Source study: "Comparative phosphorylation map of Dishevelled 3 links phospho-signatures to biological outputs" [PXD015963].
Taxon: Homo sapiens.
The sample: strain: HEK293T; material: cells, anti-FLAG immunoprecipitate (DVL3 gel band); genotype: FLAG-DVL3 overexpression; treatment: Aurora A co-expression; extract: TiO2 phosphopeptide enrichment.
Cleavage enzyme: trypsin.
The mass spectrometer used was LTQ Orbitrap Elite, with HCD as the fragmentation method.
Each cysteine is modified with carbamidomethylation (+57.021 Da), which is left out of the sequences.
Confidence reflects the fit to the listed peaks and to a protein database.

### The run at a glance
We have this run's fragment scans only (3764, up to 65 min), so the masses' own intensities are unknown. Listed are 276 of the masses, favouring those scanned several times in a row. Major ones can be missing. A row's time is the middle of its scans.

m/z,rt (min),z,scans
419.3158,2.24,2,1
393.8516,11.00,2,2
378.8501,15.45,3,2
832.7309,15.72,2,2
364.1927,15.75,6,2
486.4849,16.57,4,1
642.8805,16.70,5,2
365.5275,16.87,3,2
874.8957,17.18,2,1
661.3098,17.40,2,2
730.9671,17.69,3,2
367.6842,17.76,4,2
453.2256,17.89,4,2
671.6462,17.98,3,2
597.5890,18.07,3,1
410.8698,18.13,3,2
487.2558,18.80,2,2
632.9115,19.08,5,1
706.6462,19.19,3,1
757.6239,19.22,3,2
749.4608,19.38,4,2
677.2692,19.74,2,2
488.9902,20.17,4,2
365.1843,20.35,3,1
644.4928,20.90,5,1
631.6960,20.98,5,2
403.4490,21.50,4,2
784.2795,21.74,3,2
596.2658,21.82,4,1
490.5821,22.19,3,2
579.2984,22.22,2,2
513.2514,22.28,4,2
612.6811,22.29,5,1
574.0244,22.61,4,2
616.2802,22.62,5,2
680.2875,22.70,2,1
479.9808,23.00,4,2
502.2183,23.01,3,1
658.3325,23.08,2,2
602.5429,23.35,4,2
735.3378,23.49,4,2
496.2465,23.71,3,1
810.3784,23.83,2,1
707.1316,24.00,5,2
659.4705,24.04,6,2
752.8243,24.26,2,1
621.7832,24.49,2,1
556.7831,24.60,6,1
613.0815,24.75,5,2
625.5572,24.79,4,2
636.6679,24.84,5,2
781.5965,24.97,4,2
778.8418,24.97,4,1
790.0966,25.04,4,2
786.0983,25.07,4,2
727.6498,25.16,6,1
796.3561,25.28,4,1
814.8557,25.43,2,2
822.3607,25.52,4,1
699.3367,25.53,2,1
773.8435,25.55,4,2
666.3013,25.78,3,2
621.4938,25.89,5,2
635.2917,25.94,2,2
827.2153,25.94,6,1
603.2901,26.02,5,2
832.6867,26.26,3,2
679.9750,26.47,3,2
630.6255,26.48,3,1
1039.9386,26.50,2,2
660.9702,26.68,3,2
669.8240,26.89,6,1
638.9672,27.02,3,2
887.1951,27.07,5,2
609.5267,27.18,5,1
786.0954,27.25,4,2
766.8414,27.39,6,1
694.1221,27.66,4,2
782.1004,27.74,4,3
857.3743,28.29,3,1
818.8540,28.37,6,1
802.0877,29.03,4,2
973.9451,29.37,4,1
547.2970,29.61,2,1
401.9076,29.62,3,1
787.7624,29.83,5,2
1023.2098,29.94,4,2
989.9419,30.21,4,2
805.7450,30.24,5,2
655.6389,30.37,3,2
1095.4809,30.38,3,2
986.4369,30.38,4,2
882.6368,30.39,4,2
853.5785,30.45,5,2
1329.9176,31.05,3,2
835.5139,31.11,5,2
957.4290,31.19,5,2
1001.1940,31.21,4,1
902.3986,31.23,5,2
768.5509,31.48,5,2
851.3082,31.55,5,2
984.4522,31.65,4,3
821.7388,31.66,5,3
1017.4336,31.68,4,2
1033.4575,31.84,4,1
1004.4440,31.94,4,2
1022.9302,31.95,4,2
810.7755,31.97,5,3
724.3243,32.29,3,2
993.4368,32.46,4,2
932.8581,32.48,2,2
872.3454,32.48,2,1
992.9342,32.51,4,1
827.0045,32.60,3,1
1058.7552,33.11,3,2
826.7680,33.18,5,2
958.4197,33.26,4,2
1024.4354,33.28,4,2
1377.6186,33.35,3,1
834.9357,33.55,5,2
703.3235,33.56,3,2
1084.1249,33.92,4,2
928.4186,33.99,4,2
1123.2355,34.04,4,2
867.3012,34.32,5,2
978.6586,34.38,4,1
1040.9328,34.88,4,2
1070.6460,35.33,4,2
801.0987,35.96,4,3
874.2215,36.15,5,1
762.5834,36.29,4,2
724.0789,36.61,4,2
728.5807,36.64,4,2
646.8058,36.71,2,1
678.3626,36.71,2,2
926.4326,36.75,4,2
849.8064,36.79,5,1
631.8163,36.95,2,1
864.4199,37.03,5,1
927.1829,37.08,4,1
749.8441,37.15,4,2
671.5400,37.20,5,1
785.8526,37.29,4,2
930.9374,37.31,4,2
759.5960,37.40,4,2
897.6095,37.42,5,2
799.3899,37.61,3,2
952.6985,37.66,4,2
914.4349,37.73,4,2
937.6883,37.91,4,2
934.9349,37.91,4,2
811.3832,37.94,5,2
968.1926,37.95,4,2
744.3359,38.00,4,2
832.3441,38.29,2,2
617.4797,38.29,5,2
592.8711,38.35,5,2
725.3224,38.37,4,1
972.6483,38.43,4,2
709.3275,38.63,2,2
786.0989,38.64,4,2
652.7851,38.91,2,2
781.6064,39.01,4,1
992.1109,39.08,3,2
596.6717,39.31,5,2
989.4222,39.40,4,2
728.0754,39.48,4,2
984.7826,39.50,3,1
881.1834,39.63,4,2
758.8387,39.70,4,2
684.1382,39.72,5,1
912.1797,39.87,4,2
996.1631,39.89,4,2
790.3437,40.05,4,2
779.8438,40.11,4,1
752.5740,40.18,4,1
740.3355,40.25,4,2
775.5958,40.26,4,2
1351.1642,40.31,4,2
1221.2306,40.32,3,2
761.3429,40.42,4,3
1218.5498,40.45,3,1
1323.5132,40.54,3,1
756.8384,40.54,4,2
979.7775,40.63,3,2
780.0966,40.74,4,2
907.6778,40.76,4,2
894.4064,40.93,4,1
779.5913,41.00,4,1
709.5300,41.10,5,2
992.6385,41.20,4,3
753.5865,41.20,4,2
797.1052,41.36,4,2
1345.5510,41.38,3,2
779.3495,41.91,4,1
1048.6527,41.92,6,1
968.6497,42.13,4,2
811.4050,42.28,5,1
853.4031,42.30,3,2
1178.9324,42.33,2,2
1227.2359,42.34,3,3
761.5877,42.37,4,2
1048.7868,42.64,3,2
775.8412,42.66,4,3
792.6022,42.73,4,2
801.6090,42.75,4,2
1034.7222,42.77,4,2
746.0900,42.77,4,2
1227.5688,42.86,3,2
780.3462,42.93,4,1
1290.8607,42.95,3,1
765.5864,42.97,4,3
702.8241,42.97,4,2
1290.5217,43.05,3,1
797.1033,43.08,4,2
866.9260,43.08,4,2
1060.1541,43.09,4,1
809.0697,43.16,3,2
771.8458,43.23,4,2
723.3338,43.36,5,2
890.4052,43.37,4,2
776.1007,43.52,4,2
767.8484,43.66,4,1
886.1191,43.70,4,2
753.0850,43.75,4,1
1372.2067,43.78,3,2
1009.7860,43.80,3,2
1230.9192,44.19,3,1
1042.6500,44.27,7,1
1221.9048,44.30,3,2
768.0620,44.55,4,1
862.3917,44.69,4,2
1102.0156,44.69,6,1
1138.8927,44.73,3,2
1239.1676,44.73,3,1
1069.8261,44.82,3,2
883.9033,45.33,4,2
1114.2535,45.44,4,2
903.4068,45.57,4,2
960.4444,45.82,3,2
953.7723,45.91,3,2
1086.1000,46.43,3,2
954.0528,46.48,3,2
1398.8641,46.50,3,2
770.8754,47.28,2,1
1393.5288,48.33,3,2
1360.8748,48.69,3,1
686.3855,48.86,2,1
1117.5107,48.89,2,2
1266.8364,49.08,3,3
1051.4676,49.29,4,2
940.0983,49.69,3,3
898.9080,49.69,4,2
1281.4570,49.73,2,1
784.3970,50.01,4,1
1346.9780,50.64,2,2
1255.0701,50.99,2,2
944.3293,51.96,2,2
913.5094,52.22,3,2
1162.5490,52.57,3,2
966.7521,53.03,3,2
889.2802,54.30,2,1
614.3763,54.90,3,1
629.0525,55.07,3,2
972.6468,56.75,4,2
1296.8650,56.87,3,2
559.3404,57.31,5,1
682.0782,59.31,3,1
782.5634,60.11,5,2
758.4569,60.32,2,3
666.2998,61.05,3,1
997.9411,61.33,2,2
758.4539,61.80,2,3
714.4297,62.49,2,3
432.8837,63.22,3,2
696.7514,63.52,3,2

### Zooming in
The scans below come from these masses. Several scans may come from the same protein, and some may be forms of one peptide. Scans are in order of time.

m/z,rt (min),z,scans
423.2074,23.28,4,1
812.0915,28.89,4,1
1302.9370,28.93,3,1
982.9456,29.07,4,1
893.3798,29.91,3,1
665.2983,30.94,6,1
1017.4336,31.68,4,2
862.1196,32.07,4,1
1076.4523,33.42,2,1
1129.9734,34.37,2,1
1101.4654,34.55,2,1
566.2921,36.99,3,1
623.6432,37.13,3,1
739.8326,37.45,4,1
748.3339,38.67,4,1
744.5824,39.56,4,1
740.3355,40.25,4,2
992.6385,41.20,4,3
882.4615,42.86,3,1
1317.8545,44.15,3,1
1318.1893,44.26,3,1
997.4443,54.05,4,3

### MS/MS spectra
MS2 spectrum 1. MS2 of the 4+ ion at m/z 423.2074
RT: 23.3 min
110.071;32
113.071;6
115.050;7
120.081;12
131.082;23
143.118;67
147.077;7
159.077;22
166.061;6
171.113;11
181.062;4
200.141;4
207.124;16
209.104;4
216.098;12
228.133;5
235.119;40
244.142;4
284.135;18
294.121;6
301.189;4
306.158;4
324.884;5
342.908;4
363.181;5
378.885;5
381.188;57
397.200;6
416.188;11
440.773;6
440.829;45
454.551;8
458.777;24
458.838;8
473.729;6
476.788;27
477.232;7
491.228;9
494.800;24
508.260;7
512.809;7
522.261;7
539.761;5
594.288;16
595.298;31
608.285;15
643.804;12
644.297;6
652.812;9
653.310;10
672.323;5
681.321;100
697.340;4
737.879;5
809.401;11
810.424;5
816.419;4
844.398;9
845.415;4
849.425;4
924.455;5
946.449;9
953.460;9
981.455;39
Candidate sequences:
1. TGGIGDSRPPSFHPHAG: firm
What each peak is: {"imm H": 110.071, "int GG": 115.050, "imm F": 120.081, "a2": 131.082, "int GI-CO": 143.118, "y2": 147.077, "b2": 159.077, "int GI": 171.113, "int HP-CO": 207.124, "int HA": 209.104, "b3": 216.098, "int GGI": 228.133, "int HP": 235.119, "int SR": 244.142, "y3": 284.135, "int PHA": 306.158, "y4": 381.188, "y11^3": 397.200, "int GDSR": 416.188, "y13^3": 454.551, "y9^2": 473.729, "y11^2": 595.298, "y12-H2O^2": 643.804, "y12-NH3^2": 644.297, "y12^2": 652.812, "y12^2 13C": 653.310, "y13-H2O^2": 672.323, "y13^2": 681.321, "y9": 946.449}

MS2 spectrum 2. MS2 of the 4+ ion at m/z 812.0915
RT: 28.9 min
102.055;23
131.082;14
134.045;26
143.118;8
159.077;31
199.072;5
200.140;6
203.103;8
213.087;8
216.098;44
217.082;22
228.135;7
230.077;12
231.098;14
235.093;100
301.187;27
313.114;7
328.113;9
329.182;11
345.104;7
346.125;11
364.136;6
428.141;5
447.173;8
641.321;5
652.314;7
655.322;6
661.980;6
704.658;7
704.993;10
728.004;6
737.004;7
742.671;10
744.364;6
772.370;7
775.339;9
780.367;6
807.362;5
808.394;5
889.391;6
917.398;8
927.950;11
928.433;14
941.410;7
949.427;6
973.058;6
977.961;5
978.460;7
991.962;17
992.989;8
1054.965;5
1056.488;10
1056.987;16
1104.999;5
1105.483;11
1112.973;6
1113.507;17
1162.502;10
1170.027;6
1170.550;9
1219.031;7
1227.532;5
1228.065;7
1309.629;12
Compared with scan 1, the neutral mass is about 1555.54 Da heavier. Recurring here: scan 1's b2 and b3. Shifted by that mass, divided by the ion's charge: scan 1's y13^3 to 973.058 (y27^3 here).
Candidate sequences:
1. TGGIGDSRPPSFHPHAGGGS(ph)QENLDNDTETD: firm
What each peak is: {"imm E": 102.055, "a2": 131.082, "y1": 134.045, "b2": 159.077, "int NL-CO": 200.140, "int TE-CO": 203.103, "int TE-H2O": 213.087, "b3": 216.098, "y2-H2O": 217.082, "int NL": 228.135, "int DN": 230.077, "int TE": 231.098, "y2": 235.093, "a4": 301.187, "b4": 329.182, "int DND": 345.104, "y3-H2O": 346.125, "y3": 364.136, "y4-H2O": 447.173, "b13^2": 655.322, "b8": 744.364, "b15^2": 772.370, "b23^3": 775.339, "b26^3": 889.391, "b20-H3PO4^2": 927.950, "y27^3": 973.058, "b21-H3PO4^2": 991.962, "b22-H3PO4^2": 1056.488, "b22-H3PO4^2 13C": 1056.987, "b22^2": 1105.483, "b23-H3PO4^2": 1113.507, "b23^2": 1162.502, "b24^2": 1219.031, "b13": 1309.629}

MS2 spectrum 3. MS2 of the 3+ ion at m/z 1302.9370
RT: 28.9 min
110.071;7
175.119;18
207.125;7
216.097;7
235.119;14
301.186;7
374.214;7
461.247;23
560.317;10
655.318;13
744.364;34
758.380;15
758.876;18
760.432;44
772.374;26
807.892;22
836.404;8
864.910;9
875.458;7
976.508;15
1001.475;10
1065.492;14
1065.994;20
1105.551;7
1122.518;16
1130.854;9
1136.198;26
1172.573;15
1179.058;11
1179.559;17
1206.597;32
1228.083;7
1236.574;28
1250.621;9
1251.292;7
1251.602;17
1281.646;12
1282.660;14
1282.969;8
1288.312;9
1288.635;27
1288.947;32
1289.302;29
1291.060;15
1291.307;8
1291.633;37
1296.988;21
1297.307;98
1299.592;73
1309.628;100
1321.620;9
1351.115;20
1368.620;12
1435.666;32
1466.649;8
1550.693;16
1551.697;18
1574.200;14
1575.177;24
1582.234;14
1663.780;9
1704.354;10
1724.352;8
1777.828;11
Relative to scan 2, this peptide measures about 661.45 Da heavier. Recurring here: scan 2's b3, b8, b13, b13^2 and b15^2.
Candidate sequences:
1. TGGIGDSRPPSFHPHAGGGSQENLDNDTETDSLVSAQR: firm
What each peak is: {"imm H": 110.071, "y1": 175.119, "int HP-CO": 207.125, "b3": 216.097, "int HP": 235.119, "y3": 374.214, "y4": 461.247, "y5": 560.317, "b13^2": 655.318, "b8": 744.364, "y7": 760.432, "b15^2": 772.374, "b16^2": 807.892, "b17^2": 836.404, "b18^2": 864.910, "y8": 875.458, "y9": 976.508, "b22^2": 1065.492, "b22^2 13C": 1065.994, "y10": 1105.551, "b23^2": 1122.518, "b12": 1172.573, "b24^2": 1179.058, "b24^2 13C": 1179.559, "y11": 1206.597, "b25^2": 1236.574, "y25^2": 1299.592, "b13": 1309.628, "y12": 1321.620, "b27^2": 1351.115, "y13": 1435.666, "y14": 1550.693, "y14 13C": 1551.697, "b31^2": 1574.200, "y30^2": 1582.234, "y15": 1663.780, "y16": 1777.828}

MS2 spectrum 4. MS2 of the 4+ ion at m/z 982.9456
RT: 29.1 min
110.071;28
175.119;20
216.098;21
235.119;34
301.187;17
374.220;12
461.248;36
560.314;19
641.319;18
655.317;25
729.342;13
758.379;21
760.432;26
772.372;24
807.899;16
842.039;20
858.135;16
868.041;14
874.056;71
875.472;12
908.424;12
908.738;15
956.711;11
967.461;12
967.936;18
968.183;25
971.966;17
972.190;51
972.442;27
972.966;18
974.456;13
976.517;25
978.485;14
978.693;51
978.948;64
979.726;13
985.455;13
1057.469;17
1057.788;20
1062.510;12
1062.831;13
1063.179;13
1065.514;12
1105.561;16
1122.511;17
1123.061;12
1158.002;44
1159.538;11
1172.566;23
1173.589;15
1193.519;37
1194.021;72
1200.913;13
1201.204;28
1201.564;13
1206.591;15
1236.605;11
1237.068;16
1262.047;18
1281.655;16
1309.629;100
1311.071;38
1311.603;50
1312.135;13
Candidate sequences:
1. TGGIGDSRPPSFHPHAGGGSQENLDNDTETDSLVSAQR plus a sodium ion in place of a proton (+21.982 Da), site not determined: tentative
What each peak is: {"imm H": 110.071, "y1": 175.119, "b3": 216.098, "int HP": 235.119, "y3": 374.220, "y4": 461.248, "y5": 560.314, "b13^2": 655.317, "y13^2": 729.342, "y7": 760.432, "b15^2": 772.372, "b16^2": 807.899, "y25^3": 874.056, "y8": 875.472, "y9": 976.517, "parent-NH3^4": 978.693, "parent-NH3^4 13C": 978.948, "y10": 1105.561, "b23^2": 1122.511, "y22^2": 1158.002, "b12": 1172.566, "y23^2": 1193.519, "y23^2 13C": 1194.021, "y11": 1206.591, "y24^2": 1262.047, "b13": 1309.629}

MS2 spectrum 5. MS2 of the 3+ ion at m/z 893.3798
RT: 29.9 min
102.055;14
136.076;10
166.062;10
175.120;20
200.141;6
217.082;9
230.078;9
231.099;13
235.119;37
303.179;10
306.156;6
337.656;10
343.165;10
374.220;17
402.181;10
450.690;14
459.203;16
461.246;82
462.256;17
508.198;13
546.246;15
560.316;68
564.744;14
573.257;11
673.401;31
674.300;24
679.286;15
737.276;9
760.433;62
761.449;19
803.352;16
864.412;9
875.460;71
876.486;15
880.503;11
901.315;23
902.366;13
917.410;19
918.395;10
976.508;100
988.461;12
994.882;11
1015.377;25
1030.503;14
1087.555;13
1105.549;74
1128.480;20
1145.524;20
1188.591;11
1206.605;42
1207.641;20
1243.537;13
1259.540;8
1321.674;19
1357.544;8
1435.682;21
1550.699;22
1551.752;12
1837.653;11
Relative to scan 3, this peptide measures about 1228.67 Da lighter. Shared peaks include scan 3's y5, y7, y8, y9, y10, y11, y13 and y14.
Candidate sequences:
1. PHAGGGS(ph)QENLDNDTETDSLVSAQR: firm
What each peak is: {"imm E": 102.055, "y1": 175.120, "int DT": 217.082, "int DN": 230.078, "int TE": 231.099, "b2": 235.119, "y2": 303.179, "b3": 306.156, "b8-H3PO4^2": 337.656, "int NLD": 343.165, "y3": 374.220, "y4": 461.246, "b7-H3PO4": 546.246, "y5": 560.316, "b12-H3PO4^2": 573.257, "y6": 673.401, "b8-H3PO4": 674.300, "y7": 760.433, "b9-H3PO4": 803.352, "y8": 875.460, "b9": 901.315, "y9": 976.508, "b10": 1015.377, "y10": 1105.549, "y11-H2O": 1188.591, "y11": 1206.605, "b13-H3PO4": 1259.540, "y13": 1435.682, "y14": 1550.699}

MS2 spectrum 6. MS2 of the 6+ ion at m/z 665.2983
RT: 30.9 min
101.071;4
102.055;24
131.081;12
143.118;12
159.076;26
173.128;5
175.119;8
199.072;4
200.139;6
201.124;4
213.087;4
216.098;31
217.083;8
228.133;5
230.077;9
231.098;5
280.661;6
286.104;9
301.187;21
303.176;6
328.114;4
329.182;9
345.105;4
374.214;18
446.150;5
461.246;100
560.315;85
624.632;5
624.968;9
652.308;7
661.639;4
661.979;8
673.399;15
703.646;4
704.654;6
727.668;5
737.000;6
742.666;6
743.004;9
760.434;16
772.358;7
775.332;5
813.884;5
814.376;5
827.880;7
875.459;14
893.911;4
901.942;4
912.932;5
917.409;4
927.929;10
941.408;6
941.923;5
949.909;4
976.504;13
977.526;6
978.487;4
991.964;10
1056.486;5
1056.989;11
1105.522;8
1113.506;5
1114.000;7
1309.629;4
Against scan 3, the neutral mass is about 79.96 Da heavier. The peaks in common include scan 3's b13, y1, y3, y4, y5, y7, y8 and y9.
Candidate sequences:
1. TGGIGDSRPPSFHPHAGGGS(ph)QENLDNDTETDSLVSAQR: fair
2. TGGIGDSRPPS(ph)FHPHAGGGSQENLDNDTETDSLVSAQR: speculative
3. TGGIGDS(ph)RPPSFHPHAGGGSQENLDNDTETDSLVSAQR: speculative
What each peak is, assuming the first: {"imm Q": 101.071, "imm E": 102.055, "a2": 131.081, "b2": 159.076, "int SL-CO": 173.128, "y1": 175.119, "int DT-H2O": 199.072, "int NL-CO": 200.139, "int SL": 201.124, "int TE-H2O": 213.087, "b3": 216.098, "int DT": 217.083, "int NL": 228.133, "int DN": 230.077, "int TE": 231.098, "y5^2": 280.661, "a4": 301.187, "y2": 303.176, "b4": 329.182, "int DND": 345.105, "y3": 374.214, "int DNDT": 446.150, "y4": 461.246, "y5": 560.315, "y12-H2O^2": 652.308, "y6": 673.399, "y7": 760.434, "b23^3": 775.332, "y8": 875.459, "b20-H3PO4^2": 927.929, "y9": 976.504, "b21-H3PO4^2": 991.964, "b22-H3PO4^2": 1056.486, "b22-H3PO4^2 13C": 1056.989, "b23-H3PO4^2": 1113.506, "b23-H3PO4^2 13C": 1114.000, "b13": 1309.629}

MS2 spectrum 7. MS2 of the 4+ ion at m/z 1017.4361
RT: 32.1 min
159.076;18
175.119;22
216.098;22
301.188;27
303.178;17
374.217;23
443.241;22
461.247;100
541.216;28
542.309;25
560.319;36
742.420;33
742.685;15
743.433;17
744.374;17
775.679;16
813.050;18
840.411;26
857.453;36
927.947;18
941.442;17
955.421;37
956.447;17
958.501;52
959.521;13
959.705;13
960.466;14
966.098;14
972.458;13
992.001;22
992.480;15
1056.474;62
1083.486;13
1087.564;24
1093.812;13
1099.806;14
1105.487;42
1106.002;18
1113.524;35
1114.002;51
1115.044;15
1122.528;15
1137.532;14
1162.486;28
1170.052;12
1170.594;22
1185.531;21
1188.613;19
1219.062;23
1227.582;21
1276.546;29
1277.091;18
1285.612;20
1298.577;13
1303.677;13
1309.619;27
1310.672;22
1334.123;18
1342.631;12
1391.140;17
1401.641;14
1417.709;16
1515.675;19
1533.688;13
Against scan 3, the neutral mass is about 159.93 Da heavier. The peaks in common include that scan's b3, b8, b13, y1, y3, y4 and y5.
Candidate sequences:
1. TGGIGDSRPPSFHPHAGGGS(ph)QENLDNDTETDS(ph)LVSAQR: tentative
2. TGGIGDSRPPSFHPHAGGGS(ph)QENLDNDTETDSLVS(ph)AQR: speculative
3. TGGIGDSRPPS(ph)FHPHAGGGSQENLDNDTETDS(ph)LVSAQR: speculative
What each peak is, assuming the first: {"b2": 159.076, "y1": 175.119, "b3": 216.098, "y2": 303.178, "y3": 374.217, "y4-H2O": 443.241, "y4": 461.247, "y5-H2O": 542.309, "y5": 560.319, "y7-H3PO4": 742.420, "b8": 744.374, "y7": 840.411, "y8-H3PO4": 857.453, "b20-H3PO4^2": 927.947, "y8": 955.421, "y9-H3PO4": 958.501, "y9": 1056.474, "b22^2": 1105.487, "b23-H3PO4^2": 1113.524, "b23^2": 1162.486, "b24-H3PO4^2": 1170.052, "y10": 1185.531, "b24^2": 1219.062, "b25-H3PO4^2": 1227.582, "b25^2": 1276.546, "b13": 1309.619}

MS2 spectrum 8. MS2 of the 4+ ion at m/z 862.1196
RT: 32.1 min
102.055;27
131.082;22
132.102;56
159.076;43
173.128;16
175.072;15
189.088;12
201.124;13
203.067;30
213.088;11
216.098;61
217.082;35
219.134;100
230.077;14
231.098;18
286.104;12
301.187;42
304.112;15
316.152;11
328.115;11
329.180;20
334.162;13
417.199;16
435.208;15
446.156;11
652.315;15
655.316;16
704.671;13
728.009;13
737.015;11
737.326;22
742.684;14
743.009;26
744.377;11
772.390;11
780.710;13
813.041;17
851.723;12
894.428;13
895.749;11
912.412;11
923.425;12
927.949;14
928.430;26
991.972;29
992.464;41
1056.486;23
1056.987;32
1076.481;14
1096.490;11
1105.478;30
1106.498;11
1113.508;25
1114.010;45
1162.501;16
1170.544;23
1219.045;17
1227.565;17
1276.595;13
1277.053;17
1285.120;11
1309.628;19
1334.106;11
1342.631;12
Relative to scan 2, this peptide measures about 200.11 Da heavier. The peaks in common include that scan's b3, b4, b8, b13, b13^2, b22^2, b23^2 and b24^2. Shifted by that mass: scan 2's y1 to 334.162 (y3 here), y2 to 435.208 (y4 here).
Candidate sequences:
1. TGGIGDSRPPSFHPHAGGGS(ph)QENLDNDTETDSL: good
What each peak is: {"imm E": 102.055, "a2": 131.082, "y1": 132.102, "b2": 159.076, "int DS-CO": 175.072, "int DT-CO": 189.088, "y2-H2O": 201.124, "int DS": 203.067, "int TE-H2O": 213.088, "b3": 216.098, "int DT": 217.082, "y2": 219.134, "int DN": 230.077, "int TE": 231.098, "int TDS-H2O": 286.104, "a4": 301.187, "int TDS": 304.112, "y3-H2O": 316.152, "b4": 329.180, "y3": 334.162, "y4-H2O": 417.199, "y4": 435.208, "int DNDT": 446.156, "b13^2": 655.316, "b22^3": 737.326, "b8": 744.377, "b24^3": 813.041, "b20-H3PO4^2": 927.949, "b21-H3PO4^2": 991.972, "b22-H3PO4^2": 1056.486, "b22-H3PO4^2 13C": 1056.987, "b22-H2O^2": 1096.490, "b22^2": 1105.478, "b23-H3PO4^2": 1113.508, "b23-H3PO4^2 13C": 1114.010, "b23^2": 1162.501, "b24^2": 1219.045, "b25-H3PO4^2": 1227.565, "b13": 1309.628}

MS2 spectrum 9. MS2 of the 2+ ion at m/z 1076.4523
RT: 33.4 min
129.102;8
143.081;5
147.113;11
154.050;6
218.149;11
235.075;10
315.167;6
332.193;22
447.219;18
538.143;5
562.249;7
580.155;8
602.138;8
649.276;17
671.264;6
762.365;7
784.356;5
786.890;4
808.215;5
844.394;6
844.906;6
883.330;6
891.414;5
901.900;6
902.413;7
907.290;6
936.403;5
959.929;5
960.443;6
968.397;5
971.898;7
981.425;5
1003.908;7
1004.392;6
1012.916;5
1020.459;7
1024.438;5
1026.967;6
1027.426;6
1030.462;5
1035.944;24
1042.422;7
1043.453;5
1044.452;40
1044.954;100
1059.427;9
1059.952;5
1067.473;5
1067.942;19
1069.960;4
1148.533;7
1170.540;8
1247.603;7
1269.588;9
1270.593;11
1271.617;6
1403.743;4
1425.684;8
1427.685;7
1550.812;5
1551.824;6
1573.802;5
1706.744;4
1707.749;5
Candidate sequences:
1. SM(ox)DDDFGVVKEEISDDNAK, carrying a sodium ion in place of a proton (+21.982 Da) at an undetermined site: good
What each peak is: {"y1-H2O": 129.102, "y1": 147.113, "y2": 218.149, "b2": 235.075, "y3-NH3": 315.167, "y3": 332.193, "y4": 447.219, "y5": 562.249, "b5": 580.155, "y6": 649.276, "y7": 762.365, "y14^2": 786.890, "y15^2": 844.394, "b8": 883.330, "y8": 891.414, "y16^2": 901.900, "y9-H2O": 1024.438, "y9": 1042.422, "parent-CH4SO^2": 1044.452, "parent-NH3^2": 1067.942, "y10": 1170.540, "y11": 1269.588, "y11 13C": 1270.593, "y13": 1425.684}

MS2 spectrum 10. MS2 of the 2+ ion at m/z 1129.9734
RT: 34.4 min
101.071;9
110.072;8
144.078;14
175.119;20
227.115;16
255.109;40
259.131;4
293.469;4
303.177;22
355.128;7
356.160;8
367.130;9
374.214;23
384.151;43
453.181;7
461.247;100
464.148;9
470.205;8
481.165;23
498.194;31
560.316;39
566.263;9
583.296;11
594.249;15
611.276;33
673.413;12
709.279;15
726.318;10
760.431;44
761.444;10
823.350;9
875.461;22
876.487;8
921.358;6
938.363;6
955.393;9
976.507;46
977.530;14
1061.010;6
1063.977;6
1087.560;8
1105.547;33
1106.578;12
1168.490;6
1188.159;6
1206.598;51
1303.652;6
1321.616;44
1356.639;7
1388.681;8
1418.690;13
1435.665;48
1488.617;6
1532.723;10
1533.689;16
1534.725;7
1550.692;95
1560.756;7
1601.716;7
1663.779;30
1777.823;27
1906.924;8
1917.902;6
Against scan 5, this peptide measures about 419.19 Da lighter. Recurring here: that scan's y5, y7, y8, y9, y10, y11, y13 and y14.
Candidate sequences:
1. GS(ph)QENLDNDTETDSLVSAQR: firm
What each peak is: {"imm Q": 101.071, "y1": 175.119, "b3-H3PO4": 255.109, "y2": 303.177, "y3": 374.214, "b4-H3PO4": 384.151, "y4": 461.247, "b5-H3PO4": 498.194, "y5": 560.316, "b6-H3PO4": 611.276, "y7": 760.431, "y8": 875.461, "y9": 976.507, "y10": 1105.547, "y11": 1206.598, "y12": 1321.616, "y13": 1435.665, "y14": 1550.692, "y15": 1663.779, "y16": 1777.823}

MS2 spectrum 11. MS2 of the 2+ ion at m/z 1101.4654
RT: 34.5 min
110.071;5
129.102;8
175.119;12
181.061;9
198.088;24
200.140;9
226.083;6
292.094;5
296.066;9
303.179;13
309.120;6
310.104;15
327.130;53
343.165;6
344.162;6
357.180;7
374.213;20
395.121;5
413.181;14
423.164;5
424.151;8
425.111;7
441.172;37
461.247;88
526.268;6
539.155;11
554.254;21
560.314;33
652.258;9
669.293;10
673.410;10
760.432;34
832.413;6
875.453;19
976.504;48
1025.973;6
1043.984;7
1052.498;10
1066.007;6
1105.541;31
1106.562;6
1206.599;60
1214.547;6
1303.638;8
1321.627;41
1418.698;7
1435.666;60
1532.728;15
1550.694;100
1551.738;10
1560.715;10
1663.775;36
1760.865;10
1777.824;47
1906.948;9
Against scan 10, this peptide measures about 57.02 Da lighter. Recurring here: that scan's y9, y10, y11, y12, y13, y14, y15 and y16.
Candidate sequences:
1. S(ph)QENLDNDTETDSLVSAQR: firm
What each peak is: {"y1": 175.119, "b2-H3PO4": 198.088, "b2": 296.066, "y2": 303.179, "b3-H3PO4": 327.130, "int NLD": 343.165, "int ENL": 357.180, "y3": 374.213, "b3": 425.111, "b4-H3PO4": 441.172, "y4": 461.247, "b4": 539.155, "b5-H3PO4": 554.254, "y5": 560.314, "b6-H3PO4": 669.293, "y6": 673.410, "y7": 760.432, "y8": 875.453, "y9": 976.504, "y10": 1105.541, "y11": 1206.599, "y12": 1321.627, "y13": 1435.666, "y14": 1550.694, "y15": 1663.775, "y16": 1777.824}

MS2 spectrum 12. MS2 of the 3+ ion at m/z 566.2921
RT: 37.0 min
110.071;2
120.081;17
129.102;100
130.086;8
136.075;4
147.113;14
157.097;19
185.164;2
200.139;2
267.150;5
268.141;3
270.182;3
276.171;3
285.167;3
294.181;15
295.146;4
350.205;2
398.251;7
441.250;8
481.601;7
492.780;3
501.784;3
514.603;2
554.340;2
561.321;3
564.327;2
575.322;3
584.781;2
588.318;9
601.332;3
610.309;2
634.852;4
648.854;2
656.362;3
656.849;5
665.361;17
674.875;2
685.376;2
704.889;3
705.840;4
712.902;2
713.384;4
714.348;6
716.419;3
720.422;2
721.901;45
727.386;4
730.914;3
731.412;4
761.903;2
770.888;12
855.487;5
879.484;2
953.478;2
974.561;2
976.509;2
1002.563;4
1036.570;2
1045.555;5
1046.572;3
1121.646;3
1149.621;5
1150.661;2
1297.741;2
Candidate sequences:
1. GVLQRPS(ph)YKFFFK: firm
What each peak is: {"imm F": 120.081, "a2": 129.102, "y1-NH3": 130.086, "imm Y": 136.075, "y1": 147.113, "b2": 157.097, "int FF-CO": 267.150, "b3": 270.182, "y2-H2O": 276.171, "int QR": 285.167, "y2": 294.181, "int FF": 295.146, "int LQR": 398.251, "y3": 441.250, "b5": 554.340, "y4": 588.318, "y9-H3PO4^2": 601.332, "y10-H3PO4^2": 665.361, "y10-NH3^2": 705.840, "y10^2": 714.348, "y5": 716.419, "b7-H3PO4": 720.422, "y11-H3PO4^2": 721.901, "y11^2": 770.888, "y6": 879.484, "y8-H3PO4": 1045.555}

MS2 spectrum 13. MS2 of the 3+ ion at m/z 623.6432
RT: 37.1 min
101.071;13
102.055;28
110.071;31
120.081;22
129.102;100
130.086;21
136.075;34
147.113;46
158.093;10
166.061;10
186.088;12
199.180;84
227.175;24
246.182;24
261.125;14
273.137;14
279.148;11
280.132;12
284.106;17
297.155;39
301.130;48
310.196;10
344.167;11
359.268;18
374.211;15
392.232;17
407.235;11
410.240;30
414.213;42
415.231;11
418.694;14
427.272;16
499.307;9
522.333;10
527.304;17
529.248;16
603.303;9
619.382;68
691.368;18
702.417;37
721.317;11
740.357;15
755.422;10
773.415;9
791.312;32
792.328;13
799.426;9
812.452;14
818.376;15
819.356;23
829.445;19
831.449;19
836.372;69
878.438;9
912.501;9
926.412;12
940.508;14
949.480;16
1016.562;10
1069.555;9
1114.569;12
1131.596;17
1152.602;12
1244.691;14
Candidate sequences:
1. IIYHLDGQET(ph)PYLVK: firm
What each peak is: {"imm Q": 101.071, "imm E": 102.055, "imm H": 110.071, "y1-H2O": 129.102, "y1-NH3": 130.086, "imm Y": 136.075, "y1": 147.113, "a2": 199.180, "b2": 227.175, "y2": 246.182, "y5^2": 310.196, "y3": 359.268, "int PYL": 374.211, "int IYH": 414.213, "a4": 499.307, "y4": 522.333, "b4": 527.304, "y8^2": 529.248, "y5": 619.382, "y12-H3PO4^2": 691.368, "y6-H3PO4": 702.417, "y12^2": 740.357, "b6": 755.422, "y14-H3PO4^2": 829.445, "y7-H3PO4": 831.449, "y14^2": 878.438, "a8": 912.501, "b8": 940.508, "y9-H3PO4": 1016.562, "b9": 1069.555, "y10-H3PO4": 1131.596}

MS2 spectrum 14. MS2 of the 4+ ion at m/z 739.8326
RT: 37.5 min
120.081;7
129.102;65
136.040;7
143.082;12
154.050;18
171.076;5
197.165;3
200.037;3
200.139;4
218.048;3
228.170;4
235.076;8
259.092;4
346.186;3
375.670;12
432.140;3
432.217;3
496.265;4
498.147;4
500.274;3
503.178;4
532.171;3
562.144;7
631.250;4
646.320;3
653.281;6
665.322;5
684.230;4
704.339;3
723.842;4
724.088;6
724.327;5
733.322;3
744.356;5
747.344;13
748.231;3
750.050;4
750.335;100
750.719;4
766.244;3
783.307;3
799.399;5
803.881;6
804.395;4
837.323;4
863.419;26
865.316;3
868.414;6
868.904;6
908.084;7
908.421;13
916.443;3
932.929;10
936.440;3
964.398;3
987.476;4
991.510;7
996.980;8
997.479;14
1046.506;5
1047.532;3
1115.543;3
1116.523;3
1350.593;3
Candidate sequences:
1. SM(ox)DDD(-h2o)FGVVKEEISDDNAKLPCFNGR: speculative
2. SM(ox)D(-h2o)DDFGVVKEEISDDNAKLPCFNGR: speculative
3. SM(ox)DD(-h2o)DFGVVKEEISDDNAKLPCFNGR: speculative
What each peak is, assuming the first: {"imm F": 120.081, "b2-CH4SO": 171.076, "int AK": 200.139, "int VK": 228.170, "b2": 235.076, "int EE": 259.092, "y3": 346.186, "y6^2": 375.670, "y7^2": 432.217, "y8^2": 496.265, "b5-CH4SO": 498.147, "int KEEI": 500.274, "b5": 562.144, "y11^2": 646.320, "y5": 653.281, "y6-NH3": 733.322, "y13^2": 747.344, "b7-H2O": 748.231, "y20^3": 750.050, "y6": 750.335, "b7": 766.244, "y14^2": 803.881, "y7": 863.419, "b8": 865.316, "y15^2": 868.414, "y24^3": 908.084, "y24^3 13C": 908.421, "y16^2": 932.929, "y8": 991.510, "y17^2": 996.980, "y17^2 13C": 997.479, "y18^2": 1046.506, "y20-H2O^2": 1115.543}

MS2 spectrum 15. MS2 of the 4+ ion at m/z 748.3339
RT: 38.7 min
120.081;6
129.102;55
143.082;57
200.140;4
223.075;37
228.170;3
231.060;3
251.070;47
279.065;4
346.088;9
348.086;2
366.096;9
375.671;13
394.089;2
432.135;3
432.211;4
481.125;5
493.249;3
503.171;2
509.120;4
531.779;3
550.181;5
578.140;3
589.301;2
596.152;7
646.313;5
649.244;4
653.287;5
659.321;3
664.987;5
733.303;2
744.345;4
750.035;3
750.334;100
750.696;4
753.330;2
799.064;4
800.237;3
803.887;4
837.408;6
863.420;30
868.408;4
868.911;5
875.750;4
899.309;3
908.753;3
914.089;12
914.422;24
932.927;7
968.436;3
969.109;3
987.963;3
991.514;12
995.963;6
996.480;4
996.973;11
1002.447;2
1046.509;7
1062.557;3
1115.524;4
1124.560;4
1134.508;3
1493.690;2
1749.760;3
Candidate sequences:
1. SM(diox)DDDFGVVKEEISDDNAKLPCFNGR: good
What each peak is: {"imm F": 120.081, "int AK": 200.140, "a2": 223.075, "int VK": 228.170, "int DD": 231.060, "b2": 251.070, "int M(diox)D": 279.065, "int DDD": 346.088, "b3-H2O": 348.086, "b3": 366.096, "y6^2": 375.671, "int M(diox)DD": 394.089, "int SDDN": 432.135, "y7^2": 432.211, "b4": 481.125, "y4": 493.249, "int M(diox)DDD": 509.120, "y9^2": 531.779, "b5-H2O": 578.140, "b5": 596.152, "y11^2": 646.313, "y5": 653.287, "y17^3": 664.987, "y6-NH3": 733.303, "y20^3": 750.035, "y6": 750.334, "y21^3": 799.064, "b7": 800.237, "y14^2": 803.887, "y22^3": 837.408, "y7": 863.420, "y15^2": 868.408, "y15^2 13C": 868.911, "y23^3": 875.750, "b8": 899.309, "y24^3": 914.089, "y24^3 13C": 914.422, "y16^2": 932.927, "y25^3": 968.436, "y17-H2O^2": 987.963, "y8": 991.514, "y17^2": 996.973, "y18^2": 1046.509, "y9": 1062.557, "y20^2": 1124.560, "y13": 1493.690}

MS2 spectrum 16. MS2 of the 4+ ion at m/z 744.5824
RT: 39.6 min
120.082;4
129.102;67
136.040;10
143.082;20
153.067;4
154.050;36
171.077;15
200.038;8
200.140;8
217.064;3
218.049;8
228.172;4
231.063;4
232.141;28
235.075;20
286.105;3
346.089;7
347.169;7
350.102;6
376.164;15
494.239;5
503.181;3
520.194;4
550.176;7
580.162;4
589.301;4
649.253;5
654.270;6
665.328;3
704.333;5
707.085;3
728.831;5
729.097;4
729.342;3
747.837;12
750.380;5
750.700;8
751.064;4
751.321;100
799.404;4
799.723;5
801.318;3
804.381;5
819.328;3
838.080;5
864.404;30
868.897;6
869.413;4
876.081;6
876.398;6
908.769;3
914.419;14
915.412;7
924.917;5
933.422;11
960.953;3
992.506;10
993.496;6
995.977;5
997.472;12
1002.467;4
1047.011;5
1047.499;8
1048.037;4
Candidate sequences:
1. SM(ox)DDDFGVVKEEISDDNAKLPCFN(deam)GR: firm
What each peak is: {"imm F": 120.082, "b2-CH4SO": 171.077, "int AK": 200.140, "b2-H2O": 217.064, "int VK": 228.172, "int DD": 231.063, "y2": 232.141, "b2": 235.075, "b3-CH4SO": 286.105, "int DDD": 346.089, "y3": 347.169, "b3": 350.102, "y6^2": 376.164, "y4": 494.239, "b5": 580.162, "y10^2": 589.301, "y5": 654.270, "y12^2": 704.333, "y13^2": 747.837, "y20^3": 750.380, "y6": 751.321, "y21^3": 799.404, "y14^2": 804.381, "y7": 864.404, "y15^2": 868.897, "y23^3": 876.081, "y24^3": 914.419, "b24^3": 915.412, "y16-NH3^2": 924.917, "y16^2": 933.422, "y8": 992.506, "y17^2": 997.472, "y18^2": 1047.011}

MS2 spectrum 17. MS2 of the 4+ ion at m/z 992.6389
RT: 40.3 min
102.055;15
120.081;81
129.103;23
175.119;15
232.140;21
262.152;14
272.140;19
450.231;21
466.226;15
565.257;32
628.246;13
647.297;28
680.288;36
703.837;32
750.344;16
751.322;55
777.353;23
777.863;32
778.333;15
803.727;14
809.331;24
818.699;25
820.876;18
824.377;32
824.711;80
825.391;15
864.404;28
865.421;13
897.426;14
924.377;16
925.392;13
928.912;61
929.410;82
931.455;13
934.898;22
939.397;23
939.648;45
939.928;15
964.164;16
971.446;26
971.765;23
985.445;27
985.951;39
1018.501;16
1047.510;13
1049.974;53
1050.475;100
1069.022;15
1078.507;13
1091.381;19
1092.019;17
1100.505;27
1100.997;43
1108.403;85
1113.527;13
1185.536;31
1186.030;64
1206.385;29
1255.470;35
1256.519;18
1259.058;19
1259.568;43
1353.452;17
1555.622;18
Candidate sequences:
1. RREPGGYDSSSTLM(ox)SSELETT(ph)SFFDS(ph)DEDDSTSR: tentative
2. RREPGGYDSSSTLM(ox)SSELETTS(ph)FFDS(ph)DEDDSTSR: tentative
3. RREPGGYDSSSTLM(ox)SSELET(ph)TSFFDS(ph)DEDDSTSR: speculative
What each peak is, assuming the first: {"imm E": 102.055, "imm F": 120.081, "y1": 175.119, "y2": 262.152, "y4": 450.231, "b8^2": 466.226, "y5": 565.257, "y11-H3PO4^2": 628.246, "b12^2": 647.297, "y6": 680.288, "b13^2": 703.837, "b14^2": 777.353, "y7": 809.331, "b15^2": 820.876, "b17^2": 928.912, "b17^2 13C": 929.410, "b18^2": 985.445, "b18^2 13C": 985.951, "b19^2": 1049.974, "b19^2 13C": 1050.475, "b20^2": 1100.505, "y10-H3PO4": 1108.403, "b22-H3PO4^2": 1185.536, "b22-H3PO4^2 13C": 1186.030, "y10": 1206.385, "y11-H3PO4": 1255.470, "b23-H3PO4^2": 1259.058, "b23-H3PO4^2 13C": 1259.568, "y11": 1353.452}

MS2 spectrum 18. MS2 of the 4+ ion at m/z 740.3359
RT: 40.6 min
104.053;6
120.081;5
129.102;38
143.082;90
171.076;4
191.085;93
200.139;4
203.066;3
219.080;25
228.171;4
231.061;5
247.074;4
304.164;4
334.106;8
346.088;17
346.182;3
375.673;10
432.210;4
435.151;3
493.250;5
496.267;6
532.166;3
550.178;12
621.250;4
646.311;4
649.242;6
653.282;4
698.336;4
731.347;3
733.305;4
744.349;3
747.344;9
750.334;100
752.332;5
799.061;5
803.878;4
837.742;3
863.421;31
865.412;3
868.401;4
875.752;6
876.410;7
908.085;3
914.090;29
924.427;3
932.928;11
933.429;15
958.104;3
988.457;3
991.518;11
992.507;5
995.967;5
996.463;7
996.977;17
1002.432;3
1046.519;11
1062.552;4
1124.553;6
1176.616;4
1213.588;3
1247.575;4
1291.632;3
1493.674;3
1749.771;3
Compared with scan 15, this peptide measures about 31.99 Da lighter. Shared peaks include that scan's y15^2, y16^2, y17^2, y18^2, y20^2, y21^3, y23^3 and y24^3. Shifted by that mass: scan 15's b2 to 219.080, b3 to 334.106.
Candidate sequences:
1. SMDDDFGVVKEEISDDNAKLPCFNGR: firm
What each peak is: {"imm M": 104.053, "imm F": 120.081, "a2": 191.085, "int AK": 200.139, "int SD": 203.066, "b2": 219.080, "int VK": 228.171, "int DD": 231.061, "int MD": 247.074, "int FGV": 304.164, "b3": 334.106, "int DDD": 346.088, "y3": 346.182, "y6^2": 375.673, "y7^2": 432.210, "int DDFG": 435.151, "y4": 493.250, "y8^2": 496.267, "y11^2": 646.311, "y5": 653.282, "y6-NH3": 733.305, "y13^2": 747.344, "y6": 750.334, "y21^3": 799.061, "y14^2": 803.878, "y7": 863.421, "y15^2": 868.401, "y23^3": 875.752, "y24^3": 914.090, "y16-NH3^2": 924.427, "y16^2": 932.928, "y16^2 13C": 933.429, "y17-NH3^2": 988.457, "y8": 991.518, "y17^2": 996.977, "y18^2": 1046.519, "y9": 1062.552, "y20^2": 1124.553, "y10": 1176.616, "y11": 1291.632, "y13": 1493.674}

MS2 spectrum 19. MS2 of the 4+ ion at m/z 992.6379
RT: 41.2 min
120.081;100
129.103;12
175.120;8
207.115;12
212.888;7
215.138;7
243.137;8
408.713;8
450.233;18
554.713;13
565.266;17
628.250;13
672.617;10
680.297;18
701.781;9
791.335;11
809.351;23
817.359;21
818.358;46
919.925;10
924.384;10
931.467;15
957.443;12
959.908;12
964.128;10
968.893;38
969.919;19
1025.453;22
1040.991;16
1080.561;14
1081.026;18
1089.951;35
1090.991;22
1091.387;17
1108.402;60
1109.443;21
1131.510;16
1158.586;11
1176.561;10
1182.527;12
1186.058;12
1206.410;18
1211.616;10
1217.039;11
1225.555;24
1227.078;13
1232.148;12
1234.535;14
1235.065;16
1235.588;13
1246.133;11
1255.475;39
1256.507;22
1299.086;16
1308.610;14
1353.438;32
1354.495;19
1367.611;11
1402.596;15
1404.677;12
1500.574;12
Candidate sequences:
1. RREPGGYDSSS(ph)TLM(ox)SSELETTSFFDS(ph)DEDDSTSR: speculative
2. RREPGGYDSS(ph)STLM(ox)SSELETTSFFDS(ph)DEDDSTSR: speculative
3. RREPGGYDSSSTLM(ox)S(ph)SELETTSFFDS(ph)DEDDSTSR: speculative
4. RREPGGYDSSST(ph)LM(ox)SSELETTSFFDS(ph)DEDDSTSR: speculative
What each peak is, assuming the first: {"imm F": 120.081, "y1": 175.120, "b7^2": 408.713, "y4": 450.233, "y10-H3PO4^2": 554.713, "y5": 565.266, "b11-NH3^2": 628.250, "y6": 680.297, "y12-H3PO4^2": 701.781, "y7-H2O": 791.335, "b14^2": 817.359, "b17-H3PO4^2": 919.925, "b17-H2O^2": 959.908, "b17^2": 968.893, "b18^2": 1025.453, "b19-H3PO4^2": 1040.991, "b19^2": 1089.951, "y10-H3PO4": 1108.402, "y10": 1206.410, "b22^2": 1234.535, "b11-NH3": 1255.475, "y11": 1353.438}

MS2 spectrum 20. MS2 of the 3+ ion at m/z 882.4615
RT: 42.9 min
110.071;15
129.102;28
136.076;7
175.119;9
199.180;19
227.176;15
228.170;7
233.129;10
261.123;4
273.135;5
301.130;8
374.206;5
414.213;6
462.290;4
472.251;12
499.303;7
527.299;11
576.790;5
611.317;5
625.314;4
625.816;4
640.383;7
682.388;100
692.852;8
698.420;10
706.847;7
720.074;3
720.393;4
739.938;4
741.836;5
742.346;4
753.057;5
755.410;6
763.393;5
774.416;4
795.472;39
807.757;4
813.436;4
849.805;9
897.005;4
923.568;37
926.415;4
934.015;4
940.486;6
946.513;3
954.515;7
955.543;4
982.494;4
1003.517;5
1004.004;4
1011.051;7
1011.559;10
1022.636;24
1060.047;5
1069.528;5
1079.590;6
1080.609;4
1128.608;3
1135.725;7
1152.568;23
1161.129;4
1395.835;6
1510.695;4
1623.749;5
Against scan 13, this peptide measures about 776.45 Da heavier. The peaks in common include scan 13's b2, b4 and b6. Moved by the same mass, divided by the ion's charge: scan 13's y1 to 923.568 (y8 here), y2 to 1022.636 (y9 here), y3 to 1135.725 (y10 here), y5 to 1395.835 (y12 here), y5^2 to 698.420 (y12^2 here).
Candidate sequences:
1. IIYHLDGQET(ph)PYLVKLPLPAER: firm
What each peak is: {"imm H": 110.071, "imm Y": 136.076, "y1": 175.119, "a2": 199.180, "b2": 227.176, "int VK": 228.170, "int PY-CO": 233.129, "int PY": 261.123, "int YH-CO": 273.135, "int YH": 301.130, "int PYL": 374.206, "int IYH": 414.213, "y8^2": 462.290, "y4": 472.251, "a4": 499.303, "b4": 527.299, "b10-H3PO4^2": 576.790, "b11-H3PO4^2": 625.314, "b11-H3PO4^2 13C": 625.816, "b5": 640.383, "y6": 682.388, "y12^2": 698.420, "b12-H3PO4^2": 706.847, "y13-H3PO4^2": 739.938, "b6": 755.410, "b13-H3PO4^2": 763.393, "y7": 795.472, "parent-H3PO4^3": 849.805, "y16-H3PO4^2": 897.005, "y8": 923.568, "b8": 940.486, "y17-H3PO4^2": 954.515, "b16^2": 982.494, "y18-H3PO4^2": 1011.051, "y18-H3PO4^2 13C": 1011.559, "y9": 1022.636, "y18^2": 1060.047, "b9": 1069.528, "y19-H3PO4^2": 1079.590, "y10": 1135.725, "b10-H3PO4": 1152.568, "y20-H3PO4^2": 1161.129, "y12": 1395.835, "b13": 1623.749}

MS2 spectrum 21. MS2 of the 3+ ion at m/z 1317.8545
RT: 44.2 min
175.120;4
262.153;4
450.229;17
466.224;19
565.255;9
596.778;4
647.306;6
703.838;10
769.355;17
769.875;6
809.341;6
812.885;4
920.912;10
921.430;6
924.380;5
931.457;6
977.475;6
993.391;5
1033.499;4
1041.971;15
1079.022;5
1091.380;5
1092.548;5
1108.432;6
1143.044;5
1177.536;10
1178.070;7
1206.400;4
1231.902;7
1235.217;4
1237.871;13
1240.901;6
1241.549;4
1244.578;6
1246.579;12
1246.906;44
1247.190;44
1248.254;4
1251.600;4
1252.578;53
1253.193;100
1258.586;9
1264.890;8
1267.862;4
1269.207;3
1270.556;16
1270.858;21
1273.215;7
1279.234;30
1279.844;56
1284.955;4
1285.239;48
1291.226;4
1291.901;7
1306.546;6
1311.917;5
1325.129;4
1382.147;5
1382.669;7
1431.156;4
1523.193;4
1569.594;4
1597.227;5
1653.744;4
Candidate sequences:
1. RREPGGYDSSSTLMSSELETTS(ph)FFDS(ph)DEDDSTSR: fair
2. RREPGGYDSSSTLMSSELET(ph)TSFFDS(ph)DEDDSTSR: speculative
3. RREPGGYDSSSTLMSSELETT(ph)SFFDS(ph)DEDDSTSR: speculative
What each peak is, assuming the first: {"y1": 175.120, "y2": 262.153, "y4": 450.229, "b8^2": 466.224, "y5": 565.255, "b11^2": 596.778, "b12^2": 647.306, "b13^2": 703.838, "b14^2": 769.355, "y7": 809.341, "b15^2": 812.885, "b17^2": 920.912, "y8": 924.380, "b8": 931.457, "b18^2": 977.475, "y9-H3PO4": 993.391, "b19^2": 1041.971, "y9": 1091.380, "y10-H3PO4": 1108.432, "b21^2": 1143.044, "b22-H3PO4^2": 1177.536, "y10": 1206.400, "b25-H3PO4^2": 1382.147}

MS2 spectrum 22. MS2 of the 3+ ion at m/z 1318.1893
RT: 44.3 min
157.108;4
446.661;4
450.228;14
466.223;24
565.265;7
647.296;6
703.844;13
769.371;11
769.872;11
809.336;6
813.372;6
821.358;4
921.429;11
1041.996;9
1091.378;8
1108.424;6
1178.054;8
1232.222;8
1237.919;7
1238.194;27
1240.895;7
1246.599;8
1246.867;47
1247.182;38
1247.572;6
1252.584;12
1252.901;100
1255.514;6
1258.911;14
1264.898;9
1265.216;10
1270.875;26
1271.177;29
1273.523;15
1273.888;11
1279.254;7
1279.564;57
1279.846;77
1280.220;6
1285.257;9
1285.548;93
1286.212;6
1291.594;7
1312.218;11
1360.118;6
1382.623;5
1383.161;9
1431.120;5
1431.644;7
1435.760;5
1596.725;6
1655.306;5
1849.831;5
Candidate sequences:
1. RREPGGYDSSSTLMSSELETTS(ph)FFDS(ph)DEDDSTSR at M+1: speculative
2. RREPGGYDSSSTLMSSELET(ph)TSFFDS(ph)DEDDSTSR at M+1: speculative
3. RREPGGYDSSSTLMSS(ph)ELETTSFFDS(ph)DEDDSTSR at M+1: speculative
4. RREPGGYDSSSTLMSSELETT(ph)SFFDS(ph)DEDDSTSR at M+1: speculative
What each peak is, assuming the first: {"b2^2": 157.108, "y4": 450.228, "b8^2": 466.223, "y5": 565.265, "b12^2": 647.296, "b13^2": 703.844, "b14^2": 769.371, "b14^2 13C": 769.872, "y7": 809.336, "b19^2": 1041.996, "y9": 1091.378, "y10-H3PO4": 1108.424, "b25^2": 1431.120}

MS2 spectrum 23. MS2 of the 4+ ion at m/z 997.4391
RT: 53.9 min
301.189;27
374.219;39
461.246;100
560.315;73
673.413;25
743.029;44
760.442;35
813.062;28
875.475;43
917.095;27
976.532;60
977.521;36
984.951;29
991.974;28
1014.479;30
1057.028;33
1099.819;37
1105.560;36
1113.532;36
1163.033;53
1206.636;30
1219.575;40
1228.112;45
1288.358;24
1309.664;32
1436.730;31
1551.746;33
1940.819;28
Candidate sequences:
1. TGGIGDSRPPSFHPHAGGGS(ph)QENLDNDTETDSLVSAQR: speculative
2. TGGIGDS(ph)RPPSFHPHAGGGSQENLDNDTETDSLVSAQR: speculative
3. TGGIGDSRPPS(ph)FHPHAGGGSQENLDNDTETDSLVSAQR: speculative
4. T(ph)GGIGDSRPPSFHPHAGGGSQENLDNDTETDSLVSAQR: speculative
What each peak is, assuming the first: {"y3": 374.219, "y4": 461.246, "y5": 560.315, "y6": 673.413, "y7": 760.442, "y8": 875.475, "y9": 976.532, "b21-H3PO4^2": 991.974, "y10": 1105.560, "b23-H3PO4^2": 1113.532, "b13": 1309.664}

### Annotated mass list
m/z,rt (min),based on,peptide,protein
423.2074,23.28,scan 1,TGGIGDSRPPSFHPHAG,DVL3
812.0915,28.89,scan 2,TGGIGDSRPPSFHPHAGGGS(ph)QENLDNDTETD,DVL3
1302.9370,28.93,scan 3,TGGIGDSRPPSFHPHAGGGSQENLDNDTETDSLVSAQR,DVL3
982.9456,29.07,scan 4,TGGIGDSRPPSFHPHAGGGSQENLDNDTETDSLVSAQR with a sodium ion in place of a proton (+21.982 Da) (unlocalised) (only a guess),"DVL3, if the peptide is right"
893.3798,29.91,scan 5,PHAGGGS(ph)QENLDNDTETDSLVSAQR,DVL3
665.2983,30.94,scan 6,TGGIGDSRPPSFHPHAGGGS(ph)QENLDNDTETDSLVSAQR (site uncertain),DVL3
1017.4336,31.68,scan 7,TGGIGDSRPPSFHPHAGGGS(ph)QENLDNDTETDS(ph)LVSAQR (uncertain),"DVL3, if the peptide is right"
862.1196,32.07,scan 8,TGGIGDSRPPSFHPHAGGGS(ph)QENLDNDTETDSL,DVL3
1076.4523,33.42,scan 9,SM(ox)DDDFGVVKEEISDDNAK with a sodium ion in place of a proton (+21.982 Da) (unlocalised),DVL3
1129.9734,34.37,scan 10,GS(ph)QENLDNDTETDSLVSAQR,DVL3
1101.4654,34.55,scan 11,S(ph)QENLDNDTETDSLVSAQR,DVL3
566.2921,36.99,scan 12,GVLQRPS(ph)YKFFFK,DVL3
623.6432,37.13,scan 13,IIYHLDGQET(ph)PYLVK,DVL3
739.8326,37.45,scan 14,SM(ox)DDD(-h2o)FGVVKEEISDDNAKLPCFNGR (site uncertain),DVL3
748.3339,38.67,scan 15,SM(diox)DDDFGVVKEEISDDNAKLPCFNGR,DVL3
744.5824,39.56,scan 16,SM(ox)DDDFGVVKEEISDDNAKLPCFN(deam)GR,DVL3
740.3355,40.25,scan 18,SMDDDFGVVKEEISDDNAKLPCFNGR,DVL3
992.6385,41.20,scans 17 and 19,RREPGGYDSSSTLM(ox)SSELETT(ph)SFFDS(ph)DEDDSTSR (site uncertain),DVL3
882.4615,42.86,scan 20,IIYHLDGQET(ph)PYLVKLPLPAER,DVL3
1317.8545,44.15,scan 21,RREPGGYDSSSTLMSSELETTS(ph)FFDS(ph)DEDDSTSR (site uncertain),DVL3
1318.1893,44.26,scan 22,RREPGGYDSSSTLMSSELETTS(ph)FFDS(ph)DEDDSTSR at M+1 (only a guess),"DVL3, if the peptide is right"
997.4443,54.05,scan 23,TGGIGDSRPPSFHPHAGGGS(ph)QENLDNDTETDSLVSAQR (only a guess),"DVL3, if the peptide is right"

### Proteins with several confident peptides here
- Scans 1, 2, 3, 5, 6, 8, 9, 10, 11, 12, 13, 14, 15, 16, 17, 18, 20 and 21: 13 peptides of Segment polarity protein dishevelled homolog DVL-3 (DVL3, Q92997). These scans cover residues 6-27, 35-73, 106-143 and 167-200 of its 716 residues. Scans 4, 7, 19, 22 and 23 may belong here too.